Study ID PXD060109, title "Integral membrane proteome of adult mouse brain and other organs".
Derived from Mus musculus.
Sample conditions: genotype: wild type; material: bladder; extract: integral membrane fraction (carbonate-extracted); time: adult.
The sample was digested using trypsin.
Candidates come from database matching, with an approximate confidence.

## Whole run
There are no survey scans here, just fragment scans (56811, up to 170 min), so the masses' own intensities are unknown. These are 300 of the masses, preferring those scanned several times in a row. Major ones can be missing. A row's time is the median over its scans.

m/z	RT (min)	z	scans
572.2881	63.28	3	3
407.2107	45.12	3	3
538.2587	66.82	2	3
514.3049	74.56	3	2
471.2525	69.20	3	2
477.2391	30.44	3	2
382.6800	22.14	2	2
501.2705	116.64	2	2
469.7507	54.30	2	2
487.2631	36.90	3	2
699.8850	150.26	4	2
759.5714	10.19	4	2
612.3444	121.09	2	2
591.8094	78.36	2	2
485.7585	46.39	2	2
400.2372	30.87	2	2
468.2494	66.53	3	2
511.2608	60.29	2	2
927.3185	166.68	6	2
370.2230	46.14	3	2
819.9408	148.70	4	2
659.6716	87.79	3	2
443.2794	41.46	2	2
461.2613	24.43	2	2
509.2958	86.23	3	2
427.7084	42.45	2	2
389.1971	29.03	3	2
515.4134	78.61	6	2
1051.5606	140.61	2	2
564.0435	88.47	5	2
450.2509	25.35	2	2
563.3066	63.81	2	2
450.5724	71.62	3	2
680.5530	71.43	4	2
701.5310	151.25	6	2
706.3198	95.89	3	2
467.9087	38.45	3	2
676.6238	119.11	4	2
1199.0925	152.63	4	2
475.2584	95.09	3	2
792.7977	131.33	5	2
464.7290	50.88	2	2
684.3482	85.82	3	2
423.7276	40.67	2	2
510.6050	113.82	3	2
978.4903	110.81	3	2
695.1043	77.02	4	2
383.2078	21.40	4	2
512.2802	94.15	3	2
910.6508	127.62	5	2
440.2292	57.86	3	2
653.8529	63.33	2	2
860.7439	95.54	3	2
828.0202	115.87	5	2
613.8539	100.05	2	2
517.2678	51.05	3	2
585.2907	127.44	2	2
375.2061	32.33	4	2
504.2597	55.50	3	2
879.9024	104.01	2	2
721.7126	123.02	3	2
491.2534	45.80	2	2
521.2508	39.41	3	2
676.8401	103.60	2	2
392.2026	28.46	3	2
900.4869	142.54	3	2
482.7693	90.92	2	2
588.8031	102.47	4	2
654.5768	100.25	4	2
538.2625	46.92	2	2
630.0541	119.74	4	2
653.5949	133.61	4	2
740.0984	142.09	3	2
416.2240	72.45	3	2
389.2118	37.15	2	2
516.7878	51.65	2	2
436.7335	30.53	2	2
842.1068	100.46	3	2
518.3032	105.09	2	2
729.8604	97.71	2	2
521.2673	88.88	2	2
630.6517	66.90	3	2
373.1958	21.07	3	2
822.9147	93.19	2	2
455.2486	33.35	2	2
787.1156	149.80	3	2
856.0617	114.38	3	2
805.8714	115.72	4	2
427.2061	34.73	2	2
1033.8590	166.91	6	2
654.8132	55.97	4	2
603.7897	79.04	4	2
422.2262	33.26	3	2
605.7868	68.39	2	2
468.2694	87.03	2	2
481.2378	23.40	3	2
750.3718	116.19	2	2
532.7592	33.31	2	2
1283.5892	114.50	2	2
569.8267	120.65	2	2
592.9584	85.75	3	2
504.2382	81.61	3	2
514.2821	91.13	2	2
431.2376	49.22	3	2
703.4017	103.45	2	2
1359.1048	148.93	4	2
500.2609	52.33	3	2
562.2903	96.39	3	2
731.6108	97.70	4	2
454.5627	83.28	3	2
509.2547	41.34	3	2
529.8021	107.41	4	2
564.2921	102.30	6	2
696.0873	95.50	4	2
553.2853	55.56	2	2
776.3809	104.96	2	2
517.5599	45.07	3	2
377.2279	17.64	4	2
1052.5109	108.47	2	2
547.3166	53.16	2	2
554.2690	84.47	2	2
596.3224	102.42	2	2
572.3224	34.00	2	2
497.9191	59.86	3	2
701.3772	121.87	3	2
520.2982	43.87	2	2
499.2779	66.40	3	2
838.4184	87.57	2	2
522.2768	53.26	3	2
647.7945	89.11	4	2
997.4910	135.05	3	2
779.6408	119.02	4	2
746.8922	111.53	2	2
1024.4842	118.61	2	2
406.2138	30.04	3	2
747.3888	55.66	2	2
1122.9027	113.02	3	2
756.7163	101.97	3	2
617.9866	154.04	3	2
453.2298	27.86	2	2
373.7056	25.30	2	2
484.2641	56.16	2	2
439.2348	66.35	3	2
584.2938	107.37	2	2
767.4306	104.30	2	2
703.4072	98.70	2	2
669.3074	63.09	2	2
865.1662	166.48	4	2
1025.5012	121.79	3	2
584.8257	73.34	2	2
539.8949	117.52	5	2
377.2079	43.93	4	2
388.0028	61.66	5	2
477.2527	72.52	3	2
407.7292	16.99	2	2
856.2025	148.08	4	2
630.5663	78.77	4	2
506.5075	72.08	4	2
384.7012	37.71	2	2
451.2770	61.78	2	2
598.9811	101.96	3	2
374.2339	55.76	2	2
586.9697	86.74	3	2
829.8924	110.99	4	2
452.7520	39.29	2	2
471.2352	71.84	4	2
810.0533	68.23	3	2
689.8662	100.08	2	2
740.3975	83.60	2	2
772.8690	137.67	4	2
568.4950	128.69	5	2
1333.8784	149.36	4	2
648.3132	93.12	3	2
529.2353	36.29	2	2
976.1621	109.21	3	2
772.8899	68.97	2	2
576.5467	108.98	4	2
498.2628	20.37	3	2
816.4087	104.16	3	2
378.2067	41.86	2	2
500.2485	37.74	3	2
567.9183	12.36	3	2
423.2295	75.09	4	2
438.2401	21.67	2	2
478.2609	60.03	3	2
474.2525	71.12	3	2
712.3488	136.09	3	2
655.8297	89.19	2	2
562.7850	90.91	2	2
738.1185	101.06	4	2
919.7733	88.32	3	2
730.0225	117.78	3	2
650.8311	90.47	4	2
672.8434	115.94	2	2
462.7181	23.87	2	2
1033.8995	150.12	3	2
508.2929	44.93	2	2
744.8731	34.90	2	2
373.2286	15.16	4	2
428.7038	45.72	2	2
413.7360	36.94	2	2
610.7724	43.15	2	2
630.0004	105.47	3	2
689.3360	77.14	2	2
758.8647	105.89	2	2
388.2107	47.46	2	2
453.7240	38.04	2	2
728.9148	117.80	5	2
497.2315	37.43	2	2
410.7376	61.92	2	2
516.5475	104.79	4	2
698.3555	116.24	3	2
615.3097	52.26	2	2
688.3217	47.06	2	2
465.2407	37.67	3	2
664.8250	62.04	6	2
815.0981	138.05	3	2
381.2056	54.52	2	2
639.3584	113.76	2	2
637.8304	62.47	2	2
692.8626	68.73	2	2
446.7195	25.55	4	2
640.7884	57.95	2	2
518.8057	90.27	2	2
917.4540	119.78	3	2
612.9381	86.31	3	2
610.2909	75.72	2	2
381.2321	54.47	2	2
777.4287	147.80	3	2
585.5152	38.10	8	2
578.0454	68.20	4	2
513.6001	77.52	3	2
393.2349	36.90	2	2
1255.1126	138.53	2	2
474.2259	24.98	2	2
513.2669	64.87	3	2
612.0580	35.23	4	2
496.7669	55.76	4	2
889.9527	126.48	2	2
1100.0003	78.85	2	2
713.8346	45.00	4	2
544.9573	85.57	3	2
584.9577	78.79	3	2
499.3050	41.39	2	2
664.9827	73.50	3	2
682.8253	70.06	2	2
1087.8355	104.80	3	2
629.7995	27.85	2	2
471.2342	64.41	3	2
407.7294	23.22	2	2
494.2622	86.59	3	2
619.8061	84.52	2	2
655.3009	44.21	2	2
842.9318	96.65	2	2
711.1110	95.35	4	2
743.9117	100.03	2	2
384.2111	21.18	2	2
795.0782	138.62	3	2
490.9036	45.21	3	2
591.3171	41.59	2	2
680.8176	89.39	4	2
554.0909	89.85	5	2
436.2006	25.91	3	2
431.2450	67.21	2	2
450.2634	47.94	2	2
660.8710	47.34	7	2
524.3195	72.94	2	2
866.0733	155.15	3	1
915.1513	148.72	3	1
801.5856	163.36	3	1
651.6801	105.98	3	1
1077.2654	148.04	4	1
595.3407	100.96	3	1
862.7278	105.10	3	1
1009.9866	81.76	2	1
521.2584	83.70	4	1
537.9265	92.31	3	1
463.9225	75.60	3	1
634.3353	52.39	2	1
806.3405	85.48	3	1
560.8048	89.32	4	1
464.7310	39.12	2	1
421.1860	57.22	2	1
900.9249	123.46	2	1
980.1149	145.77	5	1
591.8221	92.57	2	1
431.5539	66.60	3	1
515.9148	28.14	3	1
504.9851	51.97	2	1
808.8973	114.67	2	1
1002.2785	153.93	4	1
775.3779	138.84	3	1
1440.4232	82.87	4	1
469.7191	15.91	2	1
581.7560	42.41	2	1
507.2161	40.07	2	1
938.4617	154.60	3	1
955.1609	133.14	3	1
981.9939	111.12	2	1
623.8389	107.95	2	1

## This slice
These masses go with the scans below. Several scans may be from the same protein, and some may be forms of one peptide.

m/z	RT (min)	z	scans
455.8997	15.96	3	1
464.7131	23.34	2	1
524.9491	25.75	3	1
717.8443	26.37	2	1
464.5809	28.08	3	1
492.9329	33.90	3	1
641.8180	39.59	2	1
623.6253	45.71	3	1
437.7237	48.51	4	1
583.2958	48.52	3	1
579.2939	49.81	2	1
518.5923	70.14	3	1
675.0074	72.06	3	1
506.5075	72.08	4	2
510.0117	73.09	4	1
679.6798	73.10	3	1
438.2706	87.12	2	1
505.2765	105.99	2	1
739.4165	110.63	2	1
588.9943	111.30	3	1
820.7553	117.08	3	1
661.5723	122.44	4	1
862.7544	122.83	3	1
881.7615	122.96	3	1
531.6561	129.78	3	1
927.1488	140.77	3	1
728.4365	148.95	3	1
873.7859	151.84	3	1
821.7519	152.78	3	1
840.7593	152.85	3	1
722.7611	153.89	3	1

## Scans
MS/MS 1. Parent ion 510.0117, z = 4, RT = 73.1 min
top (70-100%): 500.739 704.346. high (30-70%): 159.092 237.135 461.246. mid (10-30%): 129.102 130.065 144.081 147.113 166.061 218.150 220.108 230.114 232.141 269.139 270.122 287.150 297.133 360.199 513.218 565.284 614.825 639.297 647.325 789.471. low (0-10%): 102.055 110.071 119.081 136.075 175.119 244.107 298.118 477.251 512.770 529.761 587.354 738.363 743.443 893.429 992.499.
Assigned peaks:
y1 147.113
y2 218.150
y5 639.297
y6 738.363
b2 237.135
b9++ 529.761
b10++ 565.284
b11++ 614.825
y1-H2O 129.102
Imm-E 102.055
Imm-H 110.071
Imm-Y 136.075
Ranking:
#1 VHPNSVHIC(pam)AVAVEYEAK: 0.35
From: NADPH--cytochrome P450 reductase (Por, P37040), if the peptide is right

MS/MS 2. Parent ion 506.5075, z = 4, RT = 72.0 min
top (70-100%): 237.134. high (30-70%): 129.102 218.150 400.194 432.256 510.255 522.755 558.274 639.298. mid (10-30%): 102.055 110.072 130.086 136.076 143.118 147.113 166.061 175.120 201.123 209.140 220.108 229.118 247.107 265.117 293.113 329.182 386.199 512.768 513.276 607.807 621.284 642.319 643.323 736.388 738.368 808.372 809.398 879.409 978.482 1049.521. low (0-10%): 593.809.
Assigned peaks:
y1 147.113
y2 218.150
y4 510.255
y5 639.298
y6 738.368
y7 809.398
b2 237.134
b7++ 386.199
b9++ 522.755
b10++ 558.274
b11++ 607.807
b12++ 643.323
y1-H2O 129.102
y1-NH3 130.086
y2-NH3 201.123
y3-H2O 329.182
y5-H2O 621.284
a2 209.140
int. VE 229.118
int. EY-CO 265.117
int. EY 293.113
Imm-E 102.055
Imm-H 110.072
Imm-Y 136.076
Ranking:
#1 VHPNSVHIC(cam)AVAVEYEAK: 0.99
From: NADPH--cytochrome P450 reductase (Por, P37040)

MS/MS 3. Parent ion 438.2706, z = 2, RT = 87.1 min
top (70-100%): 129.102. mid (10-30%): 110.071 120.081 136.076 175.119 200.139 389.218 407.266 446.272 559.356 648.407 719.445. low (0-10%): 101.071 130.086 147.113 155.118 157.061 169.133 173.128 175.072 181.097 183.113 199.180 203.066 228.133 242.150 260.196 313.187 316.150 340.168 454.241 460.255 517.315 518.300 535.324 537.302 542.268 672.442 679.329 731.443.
Assigned peaks:
y1 147.113
y2 260.196
y3 407.266
y4 535.324
b2 242.150
y1-H2O 129.102
y1-NH3 130.086
y4-H2O 517.315
y4-NH3 518.300
a1 101.071
Imm-F 120.081
Ranking:
#1 QLVQFIK: 0.99
From: Protein unc-80 homolog (Unc80, Q8BLN6)
Probably mixed in: SDLLSAIR/2 at m/z 437.75, with y1 175.119, b2 203.066, b3 316.150, y4 446.272, y5 559.356, y6 672.442

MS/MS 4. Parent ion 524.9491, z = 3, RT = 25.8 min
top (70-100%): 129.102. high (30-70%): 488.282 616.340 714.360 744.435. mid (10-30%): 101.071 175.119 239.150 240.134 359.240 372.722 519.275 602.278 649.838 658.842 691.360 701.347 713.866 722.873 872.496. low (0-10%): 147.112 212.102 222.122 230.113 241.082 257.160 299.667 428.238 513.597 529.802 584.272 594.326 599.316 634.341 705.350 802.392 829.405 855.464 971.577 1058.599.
Assigned peaks:
y1 175.119
y3 359.240
y4 488.282
y5 616.340
y6 744.435
y6++ 372.722
y7 872.496
y9 1058.599
y9++ 529.802
y10++ 594.326
y11++ 658.842
y12++ 722.873
b2 257.160
b5 602.278
b6 701.347
b7 829.405
y5-NH3 599.316
y5-H2O++ 299.667
y7-NH3 855.464
y7-NH3++ 428.238
y11-H2O++ 649.838
y12-H2O++ 713.866
y12-NH3++ 714.360
b2-H2O 239.150
b2-NH3 240.134
b5-H2O 584.272
b12-NH3++ 691.360
precursor-NH3+++ 519.275
Imm-Q 101.071
Ranking:
#1 KQEESVQKQEAIR: 0.99
From: ATPase family AAA domain-containing protein 3A (Atad3a, Q925I1)

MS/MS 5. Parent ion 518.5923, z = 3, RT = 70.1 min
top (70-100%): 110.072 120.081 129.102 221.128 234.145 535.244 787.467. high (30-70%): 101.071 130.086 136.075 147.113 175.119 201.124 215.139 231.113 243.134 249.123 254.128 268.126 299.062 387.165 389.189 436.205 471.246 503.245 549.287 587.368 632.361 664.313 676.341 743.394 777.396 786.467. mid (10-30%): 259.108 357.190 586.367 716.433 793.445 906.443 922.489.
Assigned peaks:
y1 147.113
y2 234.145
y4 436.205
y5 549.287
y6 664.313
y7 777.396
y8 906.443
b4 535.244
b4++ 268.126
b6++ 389.189
b8++ 503.245
y1-H2O 129.102
y1-NH3 130.086
b4-CH4SO 471.246
Imm-H 110.072
Ranking:
#1 HLM(ox)HLELDISDSK: 0.99
From: NADPH--cytochrome P450 reductase (Por, P37040)

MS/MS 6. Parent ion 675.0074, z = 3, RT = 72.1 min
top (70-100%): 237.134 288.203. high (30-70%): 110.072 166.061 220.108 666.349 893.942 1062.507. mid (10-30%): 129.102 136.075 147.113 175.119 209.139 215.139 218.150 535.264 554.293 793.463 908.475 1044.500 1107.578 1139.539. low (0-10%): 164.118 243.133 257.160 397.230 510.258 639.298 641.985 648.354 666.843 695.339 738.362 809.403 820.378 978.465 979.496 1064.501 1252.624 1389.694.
The same neutral mass as scan 2, in a different charge state and at about the same time. Shared peaks include that scan's b2, y1, y2, y4, y5, y6 and y7.
Assigned peaks:
y1 147.113
y2 218.150
y4 510.258
y5 639.298
y6 738.362
y7 809.403
y8 908.475
y9 979.496
y10 1139.539
y11 1252.624
y12 1389.694
y12++ 695.339
y16++ 893.942
y17+++ 641.985
b2 237.134
b5 535.264
b9 1044.500
y1-H2O 129.102
a2 209.139
Imm-H 110.072
Imm-Y 136.075
Ranking:
#1 VHPNSVHIC(cam)AVAVEYEAK: 0.99
From: NADPH--cytochrome P450 reductase (Por, P37040)

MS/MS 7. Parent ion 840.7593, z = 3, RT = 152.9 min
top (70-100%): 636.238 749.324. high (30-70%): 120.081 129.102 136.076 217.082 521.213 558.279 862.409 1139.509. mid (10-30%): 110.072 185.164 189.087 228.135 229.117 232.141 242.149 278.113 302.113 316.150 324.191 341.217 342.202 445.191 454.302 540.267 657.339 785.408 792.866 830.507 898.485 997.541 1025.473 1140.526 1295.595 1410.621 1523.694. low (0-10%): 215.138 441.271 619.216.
Assigned peaks:
y3 521.213
y4 636.238
y5 749.324
y6 862.409
y7 1025.473
y8 1139.509
y10 1295.595
y11 1410.621
y12 1523.694
b2 217.082
b3 316.150
b4 445.191
b5 558.279
b6 657.339
b7 785.408
b8 898.485
b9 997.541
y4-NH3 619.216
b5-H2O 540.267
a2 189.087
int. VQ 228.135
int. EV 229.117
int. QL 242.149
int. NY 278.113
int. VEL-H2O 324.191
int. LVQ 341.217
int. VEL 342.202
int. VELV 441.271
int. LVQL 454.302
Imm-Y 136.076
Ranking:
#1 SEVELVQLVIDGVNYLIDC(cam)E(cam)R: 0.50
From: Creatine kinase U-type, mitochondrial (Ckmt1, P30275), if the peptide is right

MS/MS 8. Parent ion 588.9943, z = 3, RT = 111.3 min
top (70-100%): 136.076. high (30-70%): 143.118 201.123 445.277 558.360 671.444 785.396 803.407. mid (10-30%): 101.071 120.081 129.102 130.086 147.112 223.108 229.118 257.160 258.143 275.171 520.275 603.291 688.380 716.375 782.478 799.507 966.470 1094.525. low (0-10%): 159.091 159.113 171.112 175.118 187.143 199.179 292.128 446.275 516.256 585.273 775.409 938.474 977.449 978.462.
Assigned peaks:
y1 147.112
y2 275.171
y4 445.277
y5 558.360
y6 671.444
y7 799.507
b4 516.256
b5 603.291
b6 716.375
b7 803.407
b8 966.470
b9 1094.525
y1-H2O 129.102
y1-NH3 130.086
y2-H2O 257.160
y2-NH3 258.143
y7-NH3 782.478
b7-H2O 785.396
a6 688.380
a7 775.409
a8 938.474
int. LG-CO 143.118
int. LG 171.112
int. SL 201.123
int. VE 229.118
int. YQ 292.128
Imm-Q 101.071
Imm-Y 136.076
Ranking:
#1 MRVESLSYQLLGLQK: 0.99
From: Lamin-B2 (Lmnb2, P21619)

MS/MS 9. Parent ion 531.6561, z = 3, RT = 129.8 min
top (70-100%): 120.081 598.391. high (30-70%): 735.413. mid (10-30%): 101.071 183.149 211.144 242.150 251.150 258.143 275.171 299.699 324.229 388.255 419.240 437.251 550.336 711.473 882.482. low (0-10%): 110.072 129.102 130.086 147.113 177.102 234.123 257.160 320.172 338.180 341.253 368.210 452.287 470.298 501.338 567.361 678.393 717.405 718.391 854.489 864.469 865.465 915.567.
Assigned peaks:
y1 147.113
y2 275.171
y3 388.255
y4 501.338
y5 598.391
y5++ 299.699
y6 711.473
y8 915.567
b2 251.150
b3 338.180
b4 437.251
b5 550.336
b6 678.393
b7 735.413
b7++ 368.210
b8 882.482
y1-H2O 129.102
y1-NH3 130.086
y2-H2O 257.160
y2-NH3 258.143
b3-H2O 320.172
b4-H2O 419.240
b7-H2O 717.405
b7-NH3 718.391
b8-H2O 864.469
a8 854.489
int. IP-CO 183.149
int. IP 211.144
int. LQ 242.150
int. IPL 324.229
int. PLLQ 452.287
Imm-Q 101.071
Imm-H 110.072
Imm-F 120.081
Ranking:
#1 IHSVLQGFIPLLQK: 0.99
From: Transmembrane protein 40 (Tmem40, Q4FJU9)

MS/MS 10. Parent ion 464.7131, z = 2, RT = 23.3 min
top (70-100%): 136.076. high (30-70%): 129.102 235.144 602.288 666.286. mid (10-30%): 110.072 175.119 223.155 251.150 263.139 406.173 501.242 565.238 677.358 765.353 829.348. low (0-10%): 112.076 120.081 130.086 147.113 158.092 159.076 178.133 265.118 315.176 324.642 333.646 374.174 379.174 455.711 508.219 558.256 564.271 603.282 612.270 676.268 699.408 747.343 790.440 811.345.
Assigned peaks:
y1 175.119
y3 379.174
y4 508.219
y5 565.238
y6 666.286
y6++ 333.646
y7 829.348
b2 263.139
y1-NH3 158.092
y3-CH4SO 315.176
y5-CH4SO 501.242
y6-CH4SO 602.288
y6-H2O++ 324.642
y7-CH4SO 765.353
y7-H2O 811.345
y7-H2O++ 406.173
a2 235.144
precursor-H2O++ 455.711
int. TG 159.076
int. YT 265.118
Imm-Y 136.076
Ranking:
#1 VYTGEM(ox)GR: 0.99
From: NADPH--cytochrome P450 reductase (Por, P37040)

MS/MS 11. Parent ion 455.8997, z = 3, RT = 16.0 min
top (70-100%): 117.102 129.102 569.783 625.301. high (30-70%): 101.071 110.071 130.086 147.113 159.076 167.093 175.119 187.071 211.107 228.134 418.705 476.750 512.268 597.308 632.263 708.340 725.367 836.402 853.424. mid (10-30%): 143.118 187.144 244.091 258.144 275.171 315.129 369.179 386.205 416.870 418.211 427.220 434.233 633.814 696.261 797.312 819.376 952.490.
Assigned peaks:
y1 147.113
y2 275.171
y4 597.308
y5 725.367
y6 853.424
y6++ 427.220
y7 952.490
y7++ 476.750
y8++ 512.268
y9++ 569.783
y10++ 633.814
b2 228.134
y1-H2O 129.102
y1-NH3 130.086
y2-NH3 258.144
y3-NH3 386.205
y5-NH3 708.340
y6-NH3 836.402
y6-NH3++ 418.705
y10-NH3++ 625.301
b2-NH3 211.107
int. DA-CO 159.076
int. DA 187.071
int. QD 244.091
int. QDA 315.129
Imm-Q 101.071
Imm-H 110.071
Ranking:
#1 VQDAVQQH(cam)QQK: 0.75
From: ATPase family AAA domain-containing protein 3A (Atad3a, Q925I1), if the peptide is right

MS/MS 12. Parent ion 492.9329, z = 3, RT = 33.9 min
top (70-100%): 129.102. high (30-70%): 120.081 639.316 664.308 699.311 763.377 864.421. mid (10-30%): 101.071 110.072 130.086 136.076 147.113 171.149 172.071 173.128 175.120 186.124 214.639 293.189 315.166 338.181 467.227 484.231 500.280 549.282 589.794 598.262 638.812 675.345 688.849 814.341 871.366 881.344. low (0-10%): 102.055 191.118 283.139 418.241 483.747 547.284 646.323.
Assigned peaks:
y1 147.113
y4 549.282
y5 664.308
y6 763.377
y7 864.421
y10++ 589.794
b2 186.124
b5 500.280
y1-H2O 129.102
y1-NH3 130.086
int. INS 315.166
Ranking:
#1 GKINSITVDNC(cam)KK: 0.99
From: Adenylyl cyclase-associated protein 1 (Cap1, P40124)
Probably mixed in: NGDTMEYR/2 at m/z 493.21, with b2 172.071, y1 175.120, y2 338.181, y3 467.227, y4 598.262, y5 699.311, y6 814.341, y7 871.366

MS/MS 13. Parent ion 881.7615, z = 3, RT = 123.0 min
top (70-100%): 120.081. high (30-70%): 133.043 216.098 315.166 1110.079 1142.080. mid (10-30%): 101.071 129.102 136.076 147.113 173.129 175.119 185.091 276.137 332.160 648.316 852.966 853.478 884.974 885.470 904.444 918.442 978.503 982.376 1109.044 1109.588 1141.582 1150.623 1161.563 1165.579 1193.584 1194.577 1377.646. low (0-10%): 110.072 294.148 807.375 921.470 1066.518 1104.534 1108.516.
Assigned peaks:
y1 147.113
y9 1161.563
y11 1377.646
y18++ 1108.516
b2 216.098
b3 315.166
y1-H2O 129.102
Imm-Q 101.071
Imm-H 110.072
Imm-Y 136.076
Ranking:
#1 TNVLYELAQYASEPSEQEHLH(cam)K: 0.15
#2 TNVLYELAQYASEPSEQEH(cam)LHK: 0.15
Localization is not certain.
From: NADPH--cytochrome P450 reductase (Por, P37040), if the peptide is right

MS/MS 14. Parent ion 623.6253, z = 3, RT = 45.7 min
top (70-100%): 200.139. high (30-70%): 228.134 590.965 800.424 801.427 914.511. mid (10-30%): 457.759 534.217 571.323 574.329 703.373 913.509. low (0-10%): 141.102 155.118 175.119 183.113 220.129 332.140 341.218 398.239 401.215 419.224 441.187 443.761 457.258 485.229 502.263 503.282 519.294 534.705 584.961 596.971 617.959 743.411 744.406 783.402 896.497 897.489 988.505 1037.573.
Assigned peaks:
y1 175.119
y5 574.329
y6 703.373
y9 988.505
b8++ 441.187
b10++ 534.217
b4-H3PO4++ 220.129
b6-H2O++ 332.140
b10-H3PO4++ 485.229
precursor-H3PO4+++ 590.965
Ranking:
#1 RRGS(ph)GSAEGEVEASQLR: 0.55
#2 RRGSGS(ph)AEGEVEASQLR: 0.30
Localization is not certain.
From: Transmembrane protein 40 (Tmem40, Q4FJU9)

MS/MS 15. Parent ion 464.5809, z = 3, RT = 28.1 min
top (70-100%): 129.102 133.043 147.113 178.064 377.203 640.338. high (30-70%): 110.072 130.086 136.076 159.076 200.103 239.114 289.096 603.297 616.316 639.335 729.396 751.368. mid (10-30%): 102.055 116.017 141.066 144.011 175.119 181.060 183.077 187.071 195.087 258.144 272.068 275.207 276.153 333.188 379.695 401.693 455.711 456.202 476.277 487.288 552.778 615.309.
Assigned peaks:
y1 147.113
y2 275.207
y4 487.288
b2 239.114
y1-H2O 129.102
y1-NH3 130.086
Imm-E 102.055
Imm-H 110.072
Ranking:
#1 THLSLSHEPDKK: 0.90
From: Monofunctional C1-tetrahydrofolate synthase, mitochondrial (Mthfd1l, Q3V3R1)

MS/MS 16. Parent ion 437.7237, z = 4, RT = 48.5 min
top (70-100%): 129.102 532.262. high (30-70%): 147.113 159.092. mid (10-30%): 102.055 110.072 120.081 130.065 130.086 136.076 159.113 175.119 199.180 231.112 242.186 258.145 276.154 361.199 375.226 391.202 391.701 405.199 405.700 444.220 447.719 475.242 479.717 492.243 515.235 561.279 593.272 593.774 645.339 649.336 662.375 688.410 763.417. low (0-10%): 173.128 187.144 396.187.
Assigned peaks:
y1 175.119
y2 361.199
y3 475.242
y4 532.262
y5 645.339
b2 242.186
y4-NH3 515.235
y8-NH3++ 479.717
int. SLG 258.145
Imm-W 159.092
Ranking:
#1 LKNSSDKDQSLGNWR: 0.90
From: Lamin-B2 (Lmnb2, P21619)

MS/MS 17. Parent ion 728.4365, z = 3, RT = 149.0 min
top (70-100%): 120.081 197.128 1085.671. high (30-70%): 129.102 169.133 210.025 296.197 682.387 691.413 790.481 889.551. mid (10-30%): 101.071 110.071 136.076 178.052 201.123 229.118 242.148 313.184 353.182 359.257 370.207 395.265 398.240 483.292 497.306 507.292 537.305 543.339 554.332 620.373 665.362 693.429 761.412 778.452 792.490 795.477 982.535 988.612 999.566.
Assigned peaks:
y3++ 197.128
y4 507.292
y5 620.373
y6 691.413
y7 790.481
y8 889.551
y9 988.612
y10 1085.671
y10++ 543.339
b2 242.148
b3 370.207
b4 483.292
b5 554.332
b6 682.387
b7 795.477
b9 999.566
y1-H2O 129.102
b3-NH3 353.182
b5-NH3 537.305
b6-NH3 665.362
b7-NH3 778.452
b9-NH3 982.535
a1 101.071
int. VPV 296.197
int. QIA 313.184
int. VPVV 395.265
int. VALN 398.240
Imm-F 120.081
Ranking:
#1 QIQIAQLFGVPVVVALNVFK: 0.99
From: Monofunctional C1-tetrahydrofolate synthase, mitochondrial (Mthfd1l, Q3V3R1)

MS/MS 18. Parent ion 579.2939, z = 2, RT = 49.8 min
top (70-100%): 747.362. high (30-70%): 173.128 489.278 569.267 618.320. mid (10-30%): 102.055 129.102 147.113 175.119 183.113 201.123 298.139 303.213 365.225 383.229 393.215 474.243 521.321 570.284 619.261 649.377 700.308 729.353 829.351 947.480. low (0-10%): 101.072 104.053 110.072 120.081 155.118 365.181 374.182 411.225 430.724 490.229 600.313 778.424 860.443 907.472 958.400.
Assigned peaks:
y1 147.113
y2 303.213
y4 489.278
y5 618.320
y6 747.362
y6++ 374.182
y7 860.443
y7++ 430.724
y8 947.480
y8++ 474.243
b3 298.139
b4 411.225
y1-H2O 129.102
y5-H2O 600.313
y6-H2O 729.353
y6-H2O++ 365.181
b4-H2O 393.215
a2 183.113
a4 383.229
precursor-H2O++ 570.284
int. SI-CO 173.128
int. SI 201.123
Imm-Q 101.072
Imm-E 102.055
Ranking:
#1 (pyro)-QVSIEEGERK: 0.99
From: Ras-related protein Rab-6A (Rab6a, P35279)

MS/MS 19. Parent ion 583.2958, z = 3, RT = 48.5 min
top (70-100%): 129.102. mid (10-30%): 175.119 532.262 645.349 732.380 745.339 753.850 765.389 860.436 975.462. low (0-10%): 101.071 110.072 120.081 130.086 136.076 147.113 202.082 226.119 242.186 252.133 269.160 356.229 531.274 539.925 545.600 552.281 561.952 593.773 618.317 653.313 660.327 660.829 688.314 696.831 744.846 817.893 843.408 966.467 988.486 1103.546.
The same neutral mass as scan 16, in a different charge state and at about the same time. The peaks in common include scan 16's b2, y1, y4 and y5.
Assigned peaks:
y1 175.119
y4 532.262
y5 645.349
y6 732.380
y7 860.436
y8 975.462
y11++ 653.313
y12++ 696.831
y13++ 753.850
y14++ 817.893
y14+++ 545.600
b2 242.186
b3 356.229
b10 1103.546
y7-NH3 843.408
y12-NH3++ 688.314
y13-H2O++ 744.846
y13-NH3++ 745.339
int. NS 202.082
Imm-Q 101.071
Ranking:
#1 LKNSSDKDQSLGNWR: 0.99
From: Lamin-B2 (Lmnb2, P21619)

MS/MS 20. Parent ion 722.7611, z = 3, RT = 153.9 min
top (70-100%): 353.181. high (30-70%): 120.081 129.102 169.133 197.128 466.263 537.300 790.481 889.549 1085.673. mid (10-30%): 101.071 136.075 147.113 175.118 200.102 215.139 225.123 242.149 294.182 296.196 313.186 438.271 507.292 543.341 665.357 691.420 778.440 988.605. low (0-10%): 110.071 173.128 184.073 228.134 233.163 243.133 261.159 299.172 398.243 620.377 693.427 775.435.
Compared with scan 17, this peptide measures about 17.03 Da lighter. The peaks in common include scan 17's y4, y5, y6, y7, y8, y9, y10 and y10++. Shifted by that mass: that scan's b2 to 225.123, b3 to 353.181, b4 to 466.263, b5 to 537.300, b6 to 665.357.
Assigned peaks:
y1 147.113
y2 294.182
y3++ 197.128
y4 507.292
y5 620.377
y6 691.420
y7 790.481
y8 889.549
y9 988.605
y10 1085.673
y10++ 543.341
b2 225.123
b3 353.181
b4 466.263
b5 537.300
b6 665.357
b7 778.440
y1-H2O 129.102
a4 438.271
int. AQ 200.102
int. LN 228.134
int. LF-CO 233.163
int. IQ 242.149
int. LF 261.159
int. VPV 296.196
int. ALN 299.172
int. QIA 313.186
Imm-Q 101.071
Imm-F 120.081
Ranking:
#1 (pyro)-QIQIAQLFGVPVVVALNVFK: 0.99
From: Monofunctional C1-tetrahydrofolate synthase, mitochondrial (Mthfd1l, Q3V3R1)

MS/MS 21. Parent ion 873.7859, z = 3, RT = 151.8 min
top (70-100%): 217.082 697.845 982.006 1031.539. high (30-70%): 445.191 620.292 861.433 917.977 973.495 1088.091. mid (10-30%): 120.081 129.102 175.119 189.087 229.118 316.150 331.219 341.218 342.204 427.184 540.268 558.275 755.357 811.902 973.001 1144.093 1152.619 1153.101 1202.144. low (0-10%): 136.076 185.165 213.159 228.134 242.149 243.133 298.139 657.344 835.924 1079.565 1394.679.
Assigned peaks:
y1 175.119
y2 331.219
y4 620.292
y11 1394.679
y11++ 697.845
y12++ 755.357
y13++ 811.902
y14++ 861.433
y15++ 917.977
y16++ 982.006
y17++ 1031.539
y18++ 1088.091
y20++ 1202.144
b2 217.082
b3 316.150
b4 445.191
b5 558.275
b6 657.344
y16-H2O++ 973.001
y16-NH3++ 973.495
y18-NH3++ 1079.565
y19-NH3++ 1144.093
b3-H2O 298.139
b4-H2O 427.184
b5-H2O 540.268
a2 189.087
int. LV-CO 185.165
int. LV 213.159
int. VQ 228.134
int. EV 229.118
int. QL 242.149
int. EL 243.133
int. LVQ 341.218
int. VEL 342.204
Imm-Y 136.076
Ranking:
#1 SEVELVQLVIDGVNYLIDC(cam)ERR: 0.99
From: Creatine kinase U-type, mitochondrial (Ckmt1, P30275)

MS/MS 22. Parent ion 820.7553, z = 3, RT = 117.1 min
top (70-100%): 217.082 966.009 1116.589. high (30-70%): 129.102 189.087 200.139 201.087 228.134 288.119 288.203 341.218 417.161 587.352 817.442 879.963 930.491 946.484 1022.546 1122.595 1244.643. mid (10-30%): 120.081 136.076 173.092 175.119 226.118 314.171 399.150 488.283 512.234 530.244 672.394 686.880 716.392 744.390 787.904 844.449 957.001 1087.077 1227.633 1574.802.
Assigned peaks:
y1 175.119
y2 288.203
y4 488.283
y5 587.352
y6 716.392
y7 817.442
y8 946.484
y10 1116.589
y11 1244.643
y12++ 686.880
y13++ 744.390
y14 1574.802
y14++ 787.904
y15++ 844.449
y16++ 879.963
y17++ 930.491
y18++ 966.009
y19++ 1022.546
y20++ 1087.077
y21++ 1122.595
b2 217.082
b3 288.119
b4 417.161
b5 530.244
y11-NH3 1227.633
y18-H2O++ 957.001
b4-H2O 399.150
b5-H2O 512.234
a2 189.087
int. AT 173.092
int. EA 201.087
int. AEL 314.171
Ranking:
#1 SEAELATALSDKQGLETEVAELR: 0.99
From: Lamin-B2 (Lmnb2, P21619)

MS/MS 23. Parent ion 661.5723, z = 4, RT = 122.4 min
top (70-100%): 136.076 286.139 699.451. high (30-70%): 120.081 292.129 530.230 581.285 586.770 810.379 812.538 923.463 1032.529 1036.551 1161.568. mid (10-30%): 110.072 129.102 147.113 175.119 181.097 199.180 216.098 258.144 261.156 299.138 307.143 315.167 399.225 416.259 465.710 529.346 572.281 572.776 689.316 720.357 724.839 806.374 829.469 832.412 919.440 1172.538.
Assigned peaks:
y1 147.113
y9 1161.568
y9++ 581.285
y11++ 689.316
y12++ 724.839
y13++ 806.374
b2 216.098
b3 315.167
b6 720.357
b9 1032.529
y1-H2O 129.102
y9-H2O++ 572.281
y9-NH3++ 572.776
Imm-H 110.072
Imm-Y 136.076
Ranking:
#1 TNVLYELAQYASEPSEQEH(cam)LHK: 0.15
#2 TNVLYELAQYASEPSEQEHLH(cam)K: 0.15
#3 TNVLYELAQYASEPSEQE(cam)HLHK: 0.05
#4 TNVLYELAQYASEPSE(cam)QEHLHK: 0.05
Localization is not certain.
From: NADPH--cytochrome P450 reductase (Por, P37040), if the peptide is right

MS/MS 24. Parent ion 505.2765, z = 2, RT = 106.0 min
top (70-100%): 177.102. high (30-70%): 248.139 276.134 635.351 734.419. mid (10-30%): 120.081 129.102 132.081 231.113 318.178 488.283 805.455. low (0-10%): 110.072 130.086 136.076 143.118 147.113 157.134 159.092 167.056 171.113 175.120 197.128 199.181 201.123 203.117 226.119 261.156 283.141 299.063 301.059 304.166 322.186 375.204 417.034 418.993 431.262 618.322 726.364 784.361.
Assigned peaks:
y1 147.113
y2 261.156
y3 318.178
y4 431.262
y5 488.283
y6 635.351
y7 734.419
y8 805.455
b2 276.134
b3 375.204
y1-H2O 129.102
y1-NH3 130.086
y6-NH3 618.322
a1 177.102
a2 248.139
int. AV-CO 143.118
int. AV 171.113
int. VFG 304.166
Imm-F 120.081
Ranking:
#1 (cam)-FAVFGLGNK: 0.85
From: NADPH--cytochrome P450 reductase (Por, P37040)

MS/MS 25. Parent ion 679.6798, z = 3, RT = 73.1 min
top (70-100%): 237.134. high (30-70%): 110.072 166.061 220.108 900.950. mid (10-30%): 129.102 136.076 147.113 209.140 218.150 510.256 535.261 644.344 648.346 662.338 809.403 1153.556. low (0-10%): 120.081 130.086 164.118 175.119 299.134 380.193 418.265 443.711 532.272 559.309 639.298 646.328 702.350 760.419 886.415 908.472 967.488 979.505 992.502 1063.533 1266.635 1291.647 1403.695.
Relative to scan 2, the neutral mass is about 14.02 Da heavier. The peaks in common include scan 2's b2, y1, y2, y4, y5 and y7.
Assigned peaks:
y1 147.113
y2 218.150
y4 510.256
y5 639.298
y7 809.403
y8 908.472
y9 979.505
y10 1153.556
y11 1266.635
y12 1403.695
y12++ 702.350
y16++ 900.950
b2 237.134
b5 535.261
y1-H2O 129.102
y1-NH3 130.086
a2 209.140
int. PNS 299.134
int. PNSVHI 648.346
Imm-H 110.072
Imm-Y 136.076
Ranking:
#1 VHPNSVHIC(pam)AVAVEYEAK: 0.90
From: NADPH--cytochrome P450 reductase (Por, P37040)

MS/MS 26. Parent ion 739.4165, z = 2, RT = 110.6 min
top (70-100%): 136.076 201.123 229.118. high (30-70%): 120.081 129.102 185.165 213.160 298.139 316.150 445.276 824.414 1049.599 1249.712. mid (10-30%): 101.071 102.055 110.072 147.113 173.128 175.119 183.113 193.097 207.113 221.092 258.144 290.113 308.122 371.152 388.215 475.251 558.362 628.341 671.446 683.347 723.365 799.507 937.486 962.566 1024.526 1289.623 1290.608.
Against scan 8, the neutral mass is about 287.14 Da lighter. Shared peaks include scan 8's y1, y4, y5, y6 and y7. Moved by the same mass: scan 8's b4 to 229.118 (b2 here), b5 to 316.150 (b3 here).
Assigned peaks:
y1 147.113
y4 445.276
y5 558.362
y6 671.446
y7 799.507
y8 962.566
y9 1049.599
y11 1249.712
b2 229.118
b3 316.150
y1-H2O 129.102
y2-NH3 258.144
b3-H2O 298.139
a2 201.123
Imm-Q 101.071
Imm-E 102.055
Imm-Y 136.076
Ranking:
#1 VESLSYQLLGLQK: 0.99
From: Lamin-B2 (Lmnb2, P21619)
Probably mixed in: GYSFSLTTFSPSGK/2 at m/z 739.86, with b2 221.092, b3 308.122, y5 475.251, y7 723.365, y8 824.414, y10 1024.526

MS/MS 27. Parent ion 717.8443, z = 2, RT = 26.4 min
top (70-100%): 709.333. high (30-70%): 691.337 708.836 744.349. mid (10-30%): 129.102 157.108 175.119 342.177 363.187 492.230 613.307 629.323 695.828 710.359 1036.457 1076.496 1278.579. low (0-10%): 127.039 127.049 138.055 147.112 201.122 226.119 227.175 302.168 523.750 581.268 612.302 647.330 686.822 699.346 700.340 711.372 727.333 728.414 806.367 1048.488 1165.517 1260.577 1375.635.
Assigned peaks:
y1 175.119
y7 691.337
y8 806.367
y10 1036.457
y11 1165.517
y12 1278.579
b5 629.323
b6 744.349
b10 1076.496
b12 1260.577
y1-H2O 157.108
y3-NH3 342.177
b5-NH3 612.302
b6-NH3 727.333
a10 1048.488
precursor-H2O++ 708.836
precursor-NH3++ 709.333
Ranking:
#1 RLETEDTSGSPSR: 0.99
From: Lamin-B2 (Lmnb2, P21619)

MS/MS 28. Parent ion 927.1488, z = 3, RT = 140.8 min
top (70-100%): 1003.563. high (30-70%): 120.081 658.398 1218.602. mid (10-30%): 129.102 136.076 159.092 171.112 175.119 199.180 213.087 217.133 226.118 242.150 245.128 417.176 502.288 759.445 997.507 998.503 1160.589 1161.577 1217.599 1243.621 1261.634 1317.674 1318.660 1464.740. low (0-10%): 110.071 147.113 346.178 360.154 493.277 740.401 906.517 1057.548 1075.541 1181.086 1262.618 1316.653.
Assigned peaks:
y1 147.113
y6 658.398
y7 759.445
y8 906.517
y9 1003.563
y9++ 502.288
b6 740.401
b9 1075.541
b10 1261.634
y1-H2O 129.102
y9-H2O++ 493.277
y21-H2O++ 1217.599
b9-H2O 1057.548
b10-H2O 1243.621
a2 199.180
int. IG 171.112
int. PD 213.087
int. PF-CO 217.133
int. PF 245.128
int. PFT 346.178
int. PDF 360.154
int. PDFG 417.176
Imm-H 110.071
Imm-F 120.081
Imm-W 159.092
Ranking:
#1 LITQFHFTSWPDFGVPFTPIGMLK: 0.90
From: Receptor-type tyrosine-protein phosphatase alpha (Ptpra, P18052)

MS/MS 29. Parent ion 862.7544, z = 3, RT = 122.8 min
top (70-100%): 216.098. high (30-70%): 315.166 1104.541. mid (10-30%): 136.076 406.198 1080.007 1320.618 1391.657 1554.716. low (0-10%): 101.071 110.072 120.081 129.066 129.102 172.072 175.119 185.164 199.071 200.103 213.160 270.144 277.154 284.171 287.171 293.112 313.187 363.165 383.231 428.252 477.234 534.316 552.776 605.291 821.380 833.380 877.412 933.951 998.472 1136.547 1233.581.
Assigned peaks:
y2 284.171
y4 534.316
y9 1104.541
y9++ 552.776
y10 1233.581
y11 1320.618
y12 1391.657
y13 1554.716
y15++ 877.412
y16++ 933.951
y17++ 998.472
y18++ 1080.007
y19++ 1136.547
b2 216.098
b3 315.166
b4 428.252
y1-H2O 129.102
y14-NH3++ 833.380
b2-NH3 199.071
a3 287.171
int. VL-CO 185.164
int. AQ 200.103
int. VL 213.160
int. LY 277.154
int. YE 293.112
int. LAQ 313.187
int. AQY 363.165
int. LYE 406.198
int. YELA 477.234
Imm-Q 101.071
Imm-H 110.072
Imm-Y 136.076
Ranking:
#1 TNVLYELAQYASEPSEQEHLHK: 0.99
From: NADPH--cytochrome P450 reductase (Por, P37040)

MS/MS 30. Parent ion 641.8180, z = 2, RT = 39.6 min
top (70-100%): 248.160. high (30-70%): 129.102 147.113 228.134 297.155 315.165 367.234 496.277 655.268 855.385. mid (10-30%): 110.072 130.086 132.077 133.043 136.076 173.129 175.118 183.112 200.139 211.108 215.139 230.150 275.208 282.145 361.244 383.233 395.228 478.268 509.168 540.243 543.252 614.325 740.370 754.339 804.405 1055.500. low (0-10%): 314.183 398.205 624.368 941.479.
Assigned peaks:
y1 147.113
y2 275.208
y4 540.243
y5 655.268
y6 754.339
y7 855.385
y9 1055.500
b2 228.134
b3 315.165
y1-H2O 129.102
y1-NH3 130.086
b2-NH3 211.108
b3-H2O 297.155
a2 200.139
int. DNC(triox)K 509.168
Ranking:
#1 INSITVDNC(triox)KK: 0.85
From: Adenylyl cyclase-associated protein 1 (Cap1, P40124)

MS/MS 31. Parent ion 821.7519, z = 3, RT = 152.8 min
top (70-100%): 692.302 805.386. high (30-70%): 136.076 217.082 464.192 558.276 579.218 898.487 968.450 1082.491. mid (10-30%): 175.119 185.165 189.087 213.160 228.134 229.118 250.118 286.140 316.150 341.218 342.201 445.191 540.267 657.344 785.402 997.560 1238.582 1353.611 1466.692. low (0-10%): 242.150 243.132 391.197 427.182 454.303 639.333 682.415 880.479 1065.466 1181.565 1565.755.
Against scan 21, the neutral mass is about 156.10 Da lighter. The peaks in common include that scan's b2, b3, b4, b5, b6 and y1. Shifted by that mass: that scan's y4 to 464.192 (y3 here), y11 to 1238.582 (y10 here).
Assigned peaks:
y1 175.119
y3 464.192
y4 579.218
y5 692.302
y6 805.386
y7 968.450
y8 1082.491
y9 1181.565
y10 1238.582
y11 1353.611
y12 1466.692
y13 1565.755
b2 217.082
b3 316.150
b4 445.191
b5 558.276
b6 657.344
b7 785.402
b8 898.487
b9 997.560
y8-NH3 1065.466
b4-H2O 427.182
b5-H2O 540.267
b6-H2O 639.333
b8-H2O 880.479
a2 189.087
int. LV-CO 185.165
int. LV 213.160
int. VQ 228.134
int. EV 229.118
int. QL 242.150
int. EL 243.132
int. IDG 286.140
int. LVQ 341.218
int. VEL 342.201
int. NYL 391.197
int. LVQL 454.303
Imm-Y 136.076
Ranking:
#1 SEVELVQLVIDGVNYLIDC(cam)ER: 0.99
From: Creatine kinase U-type, mitochondrial (Ckmt1, P30275)

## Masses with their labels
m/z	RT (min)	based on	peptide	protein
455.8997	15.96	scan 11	VQDAVQQH(cam)QQK (uncertain)	Atad3a, if the peptide is right
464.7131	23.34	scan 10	VYTGEM(ox)GR	Por
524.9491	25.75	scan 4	KQEESVQKQEAIR	Atad3a
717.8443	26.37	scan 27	RLETEDTSGSPSR	Lmnb2
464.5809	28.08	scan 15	THLSLSHEPDKK	Mthfd1l
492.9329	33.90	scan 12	GKINSITVDNC(cam)KK	Cap1
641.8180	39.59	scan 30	INSITVDNC(triox)KK	Cap1
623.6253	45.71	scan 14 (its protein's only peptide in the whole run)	RRGS(ph)GSAEGEVEASQLR (site uncertain)	Tmem40 (rests on one peptide)
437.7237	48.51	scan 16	LKNSSDKDQSLGNWR	Lmnb2
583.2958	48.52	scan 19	LKNSSDKDQSLGNWR	Lmnb2
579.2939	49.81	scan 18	(pyro)-QVSIEEGERK	Rab6a
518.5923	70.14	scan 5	HLM(ox)HLELDISDSK	Por
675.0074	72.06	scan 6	VHPNSVHIC(cam)AVAVEYEAK	Por
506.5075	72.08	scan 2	VHPNSVHIC(cam)AVAVEYEAK	Por
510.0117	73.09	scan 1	VHPNSVHIC(pam)AVAVEYEAK (only a guess)	Por, if the peptide is right
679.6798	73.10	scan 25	VHPNSVHIC(pam)AVAVEYEAK	Por
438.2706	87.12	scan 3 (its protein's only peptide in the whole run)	QLVQFIK	Unc80 (rests on one peptide)
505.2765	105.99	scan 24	(cam)-FAVFGLGNK	Por
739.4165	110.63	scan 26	VESLSYQLLGLQK	Lmnb2
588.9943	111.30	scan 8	MRVESLSYQLLGLQK	Lmnb2
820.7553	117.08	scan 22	SEAELATALSDKQGLETEVAELR	Lmnb2
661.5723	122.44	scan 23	TNVLYELAQYASEPSEQEH(cam)LHK (only a guess)	Por, if the peptide is right
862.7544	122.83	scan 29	TNVLYELAQYASEPSEQEHLHK	Por
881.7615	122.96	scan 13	TNVLYELAQYASEPSEQEHLH(cam)K (only a guess)	Por, if the peptide is right
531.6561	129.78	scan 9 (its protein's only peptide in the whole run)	IHSVLQGFIPLLQK	Tmem40 (rests on one peptide)
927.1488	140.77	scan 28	LITQFHFTSWPDFGVPFTPIGMLK	Ptpra
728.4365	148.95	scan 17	QIQIAQLFGVPVVVALNVFK	Mthfd1l
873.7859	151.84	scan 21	SEVELVQLVIDGVNYLIDC(cam)ERR	Ckmt1
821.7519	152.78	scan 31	SEVELVQLVIDGVNYLIDC(cam)ER	Ckmt1
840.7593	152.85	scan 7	SEVELVQLVIDGVNYLIDC(cam)E(cam)R (only a guess)	Ckmt1, if the peptide is right
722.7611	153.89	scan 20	(pyro)-QIQIAQLFGVPVVVALNVFK	Mthfd1l

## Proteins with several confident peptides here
- Scans 2, 5, 6, 10, 24, 25 and 29: 5 peptides of NADPH--cytochrome P450 reductase (Por, P37040). These scans cover residues 168-176, 258-265, 299-311, 383-404 and 464-481 of its 678 residues. Scans 1, 13 and 23 may belong here too.
- Scans 8, 16, 19, 22, 26 and 27: 5 peptides of Lamin-B2 (Lmnb2, P21619). These scans cover residues 137-159, 290-304, 418-430 and 464-478 of its 596 residues.
- Scans 9 and 14: 2 peptides of Transmembrane protein 40 (Tmem40, Q4FJU9). These scans cover residues 126-142 and 202-215 of its 225 residues.
- Scans 12 and 30: 2 peptides of Adenylyl cyclase-associated protein 1 (Cap1, P40124). These scans cover residues 364-376 of its 474 residues.
- Scans 15, 17 and 20: 2 peptides of Monofunctional C1-tetrahydrofolate synthase, mitochondrial (Mthfd1l, Q3V3R1). These scans cover residues 783-802 and 909-920 of its 977 residues.
- Scans 21 and 31: 2 peptides of Creatine kinase U-type, mitochondrial (Ckmt1, P30275). These scans cover residues 379-400 of its 418 residues. Scan 7 may belong here too.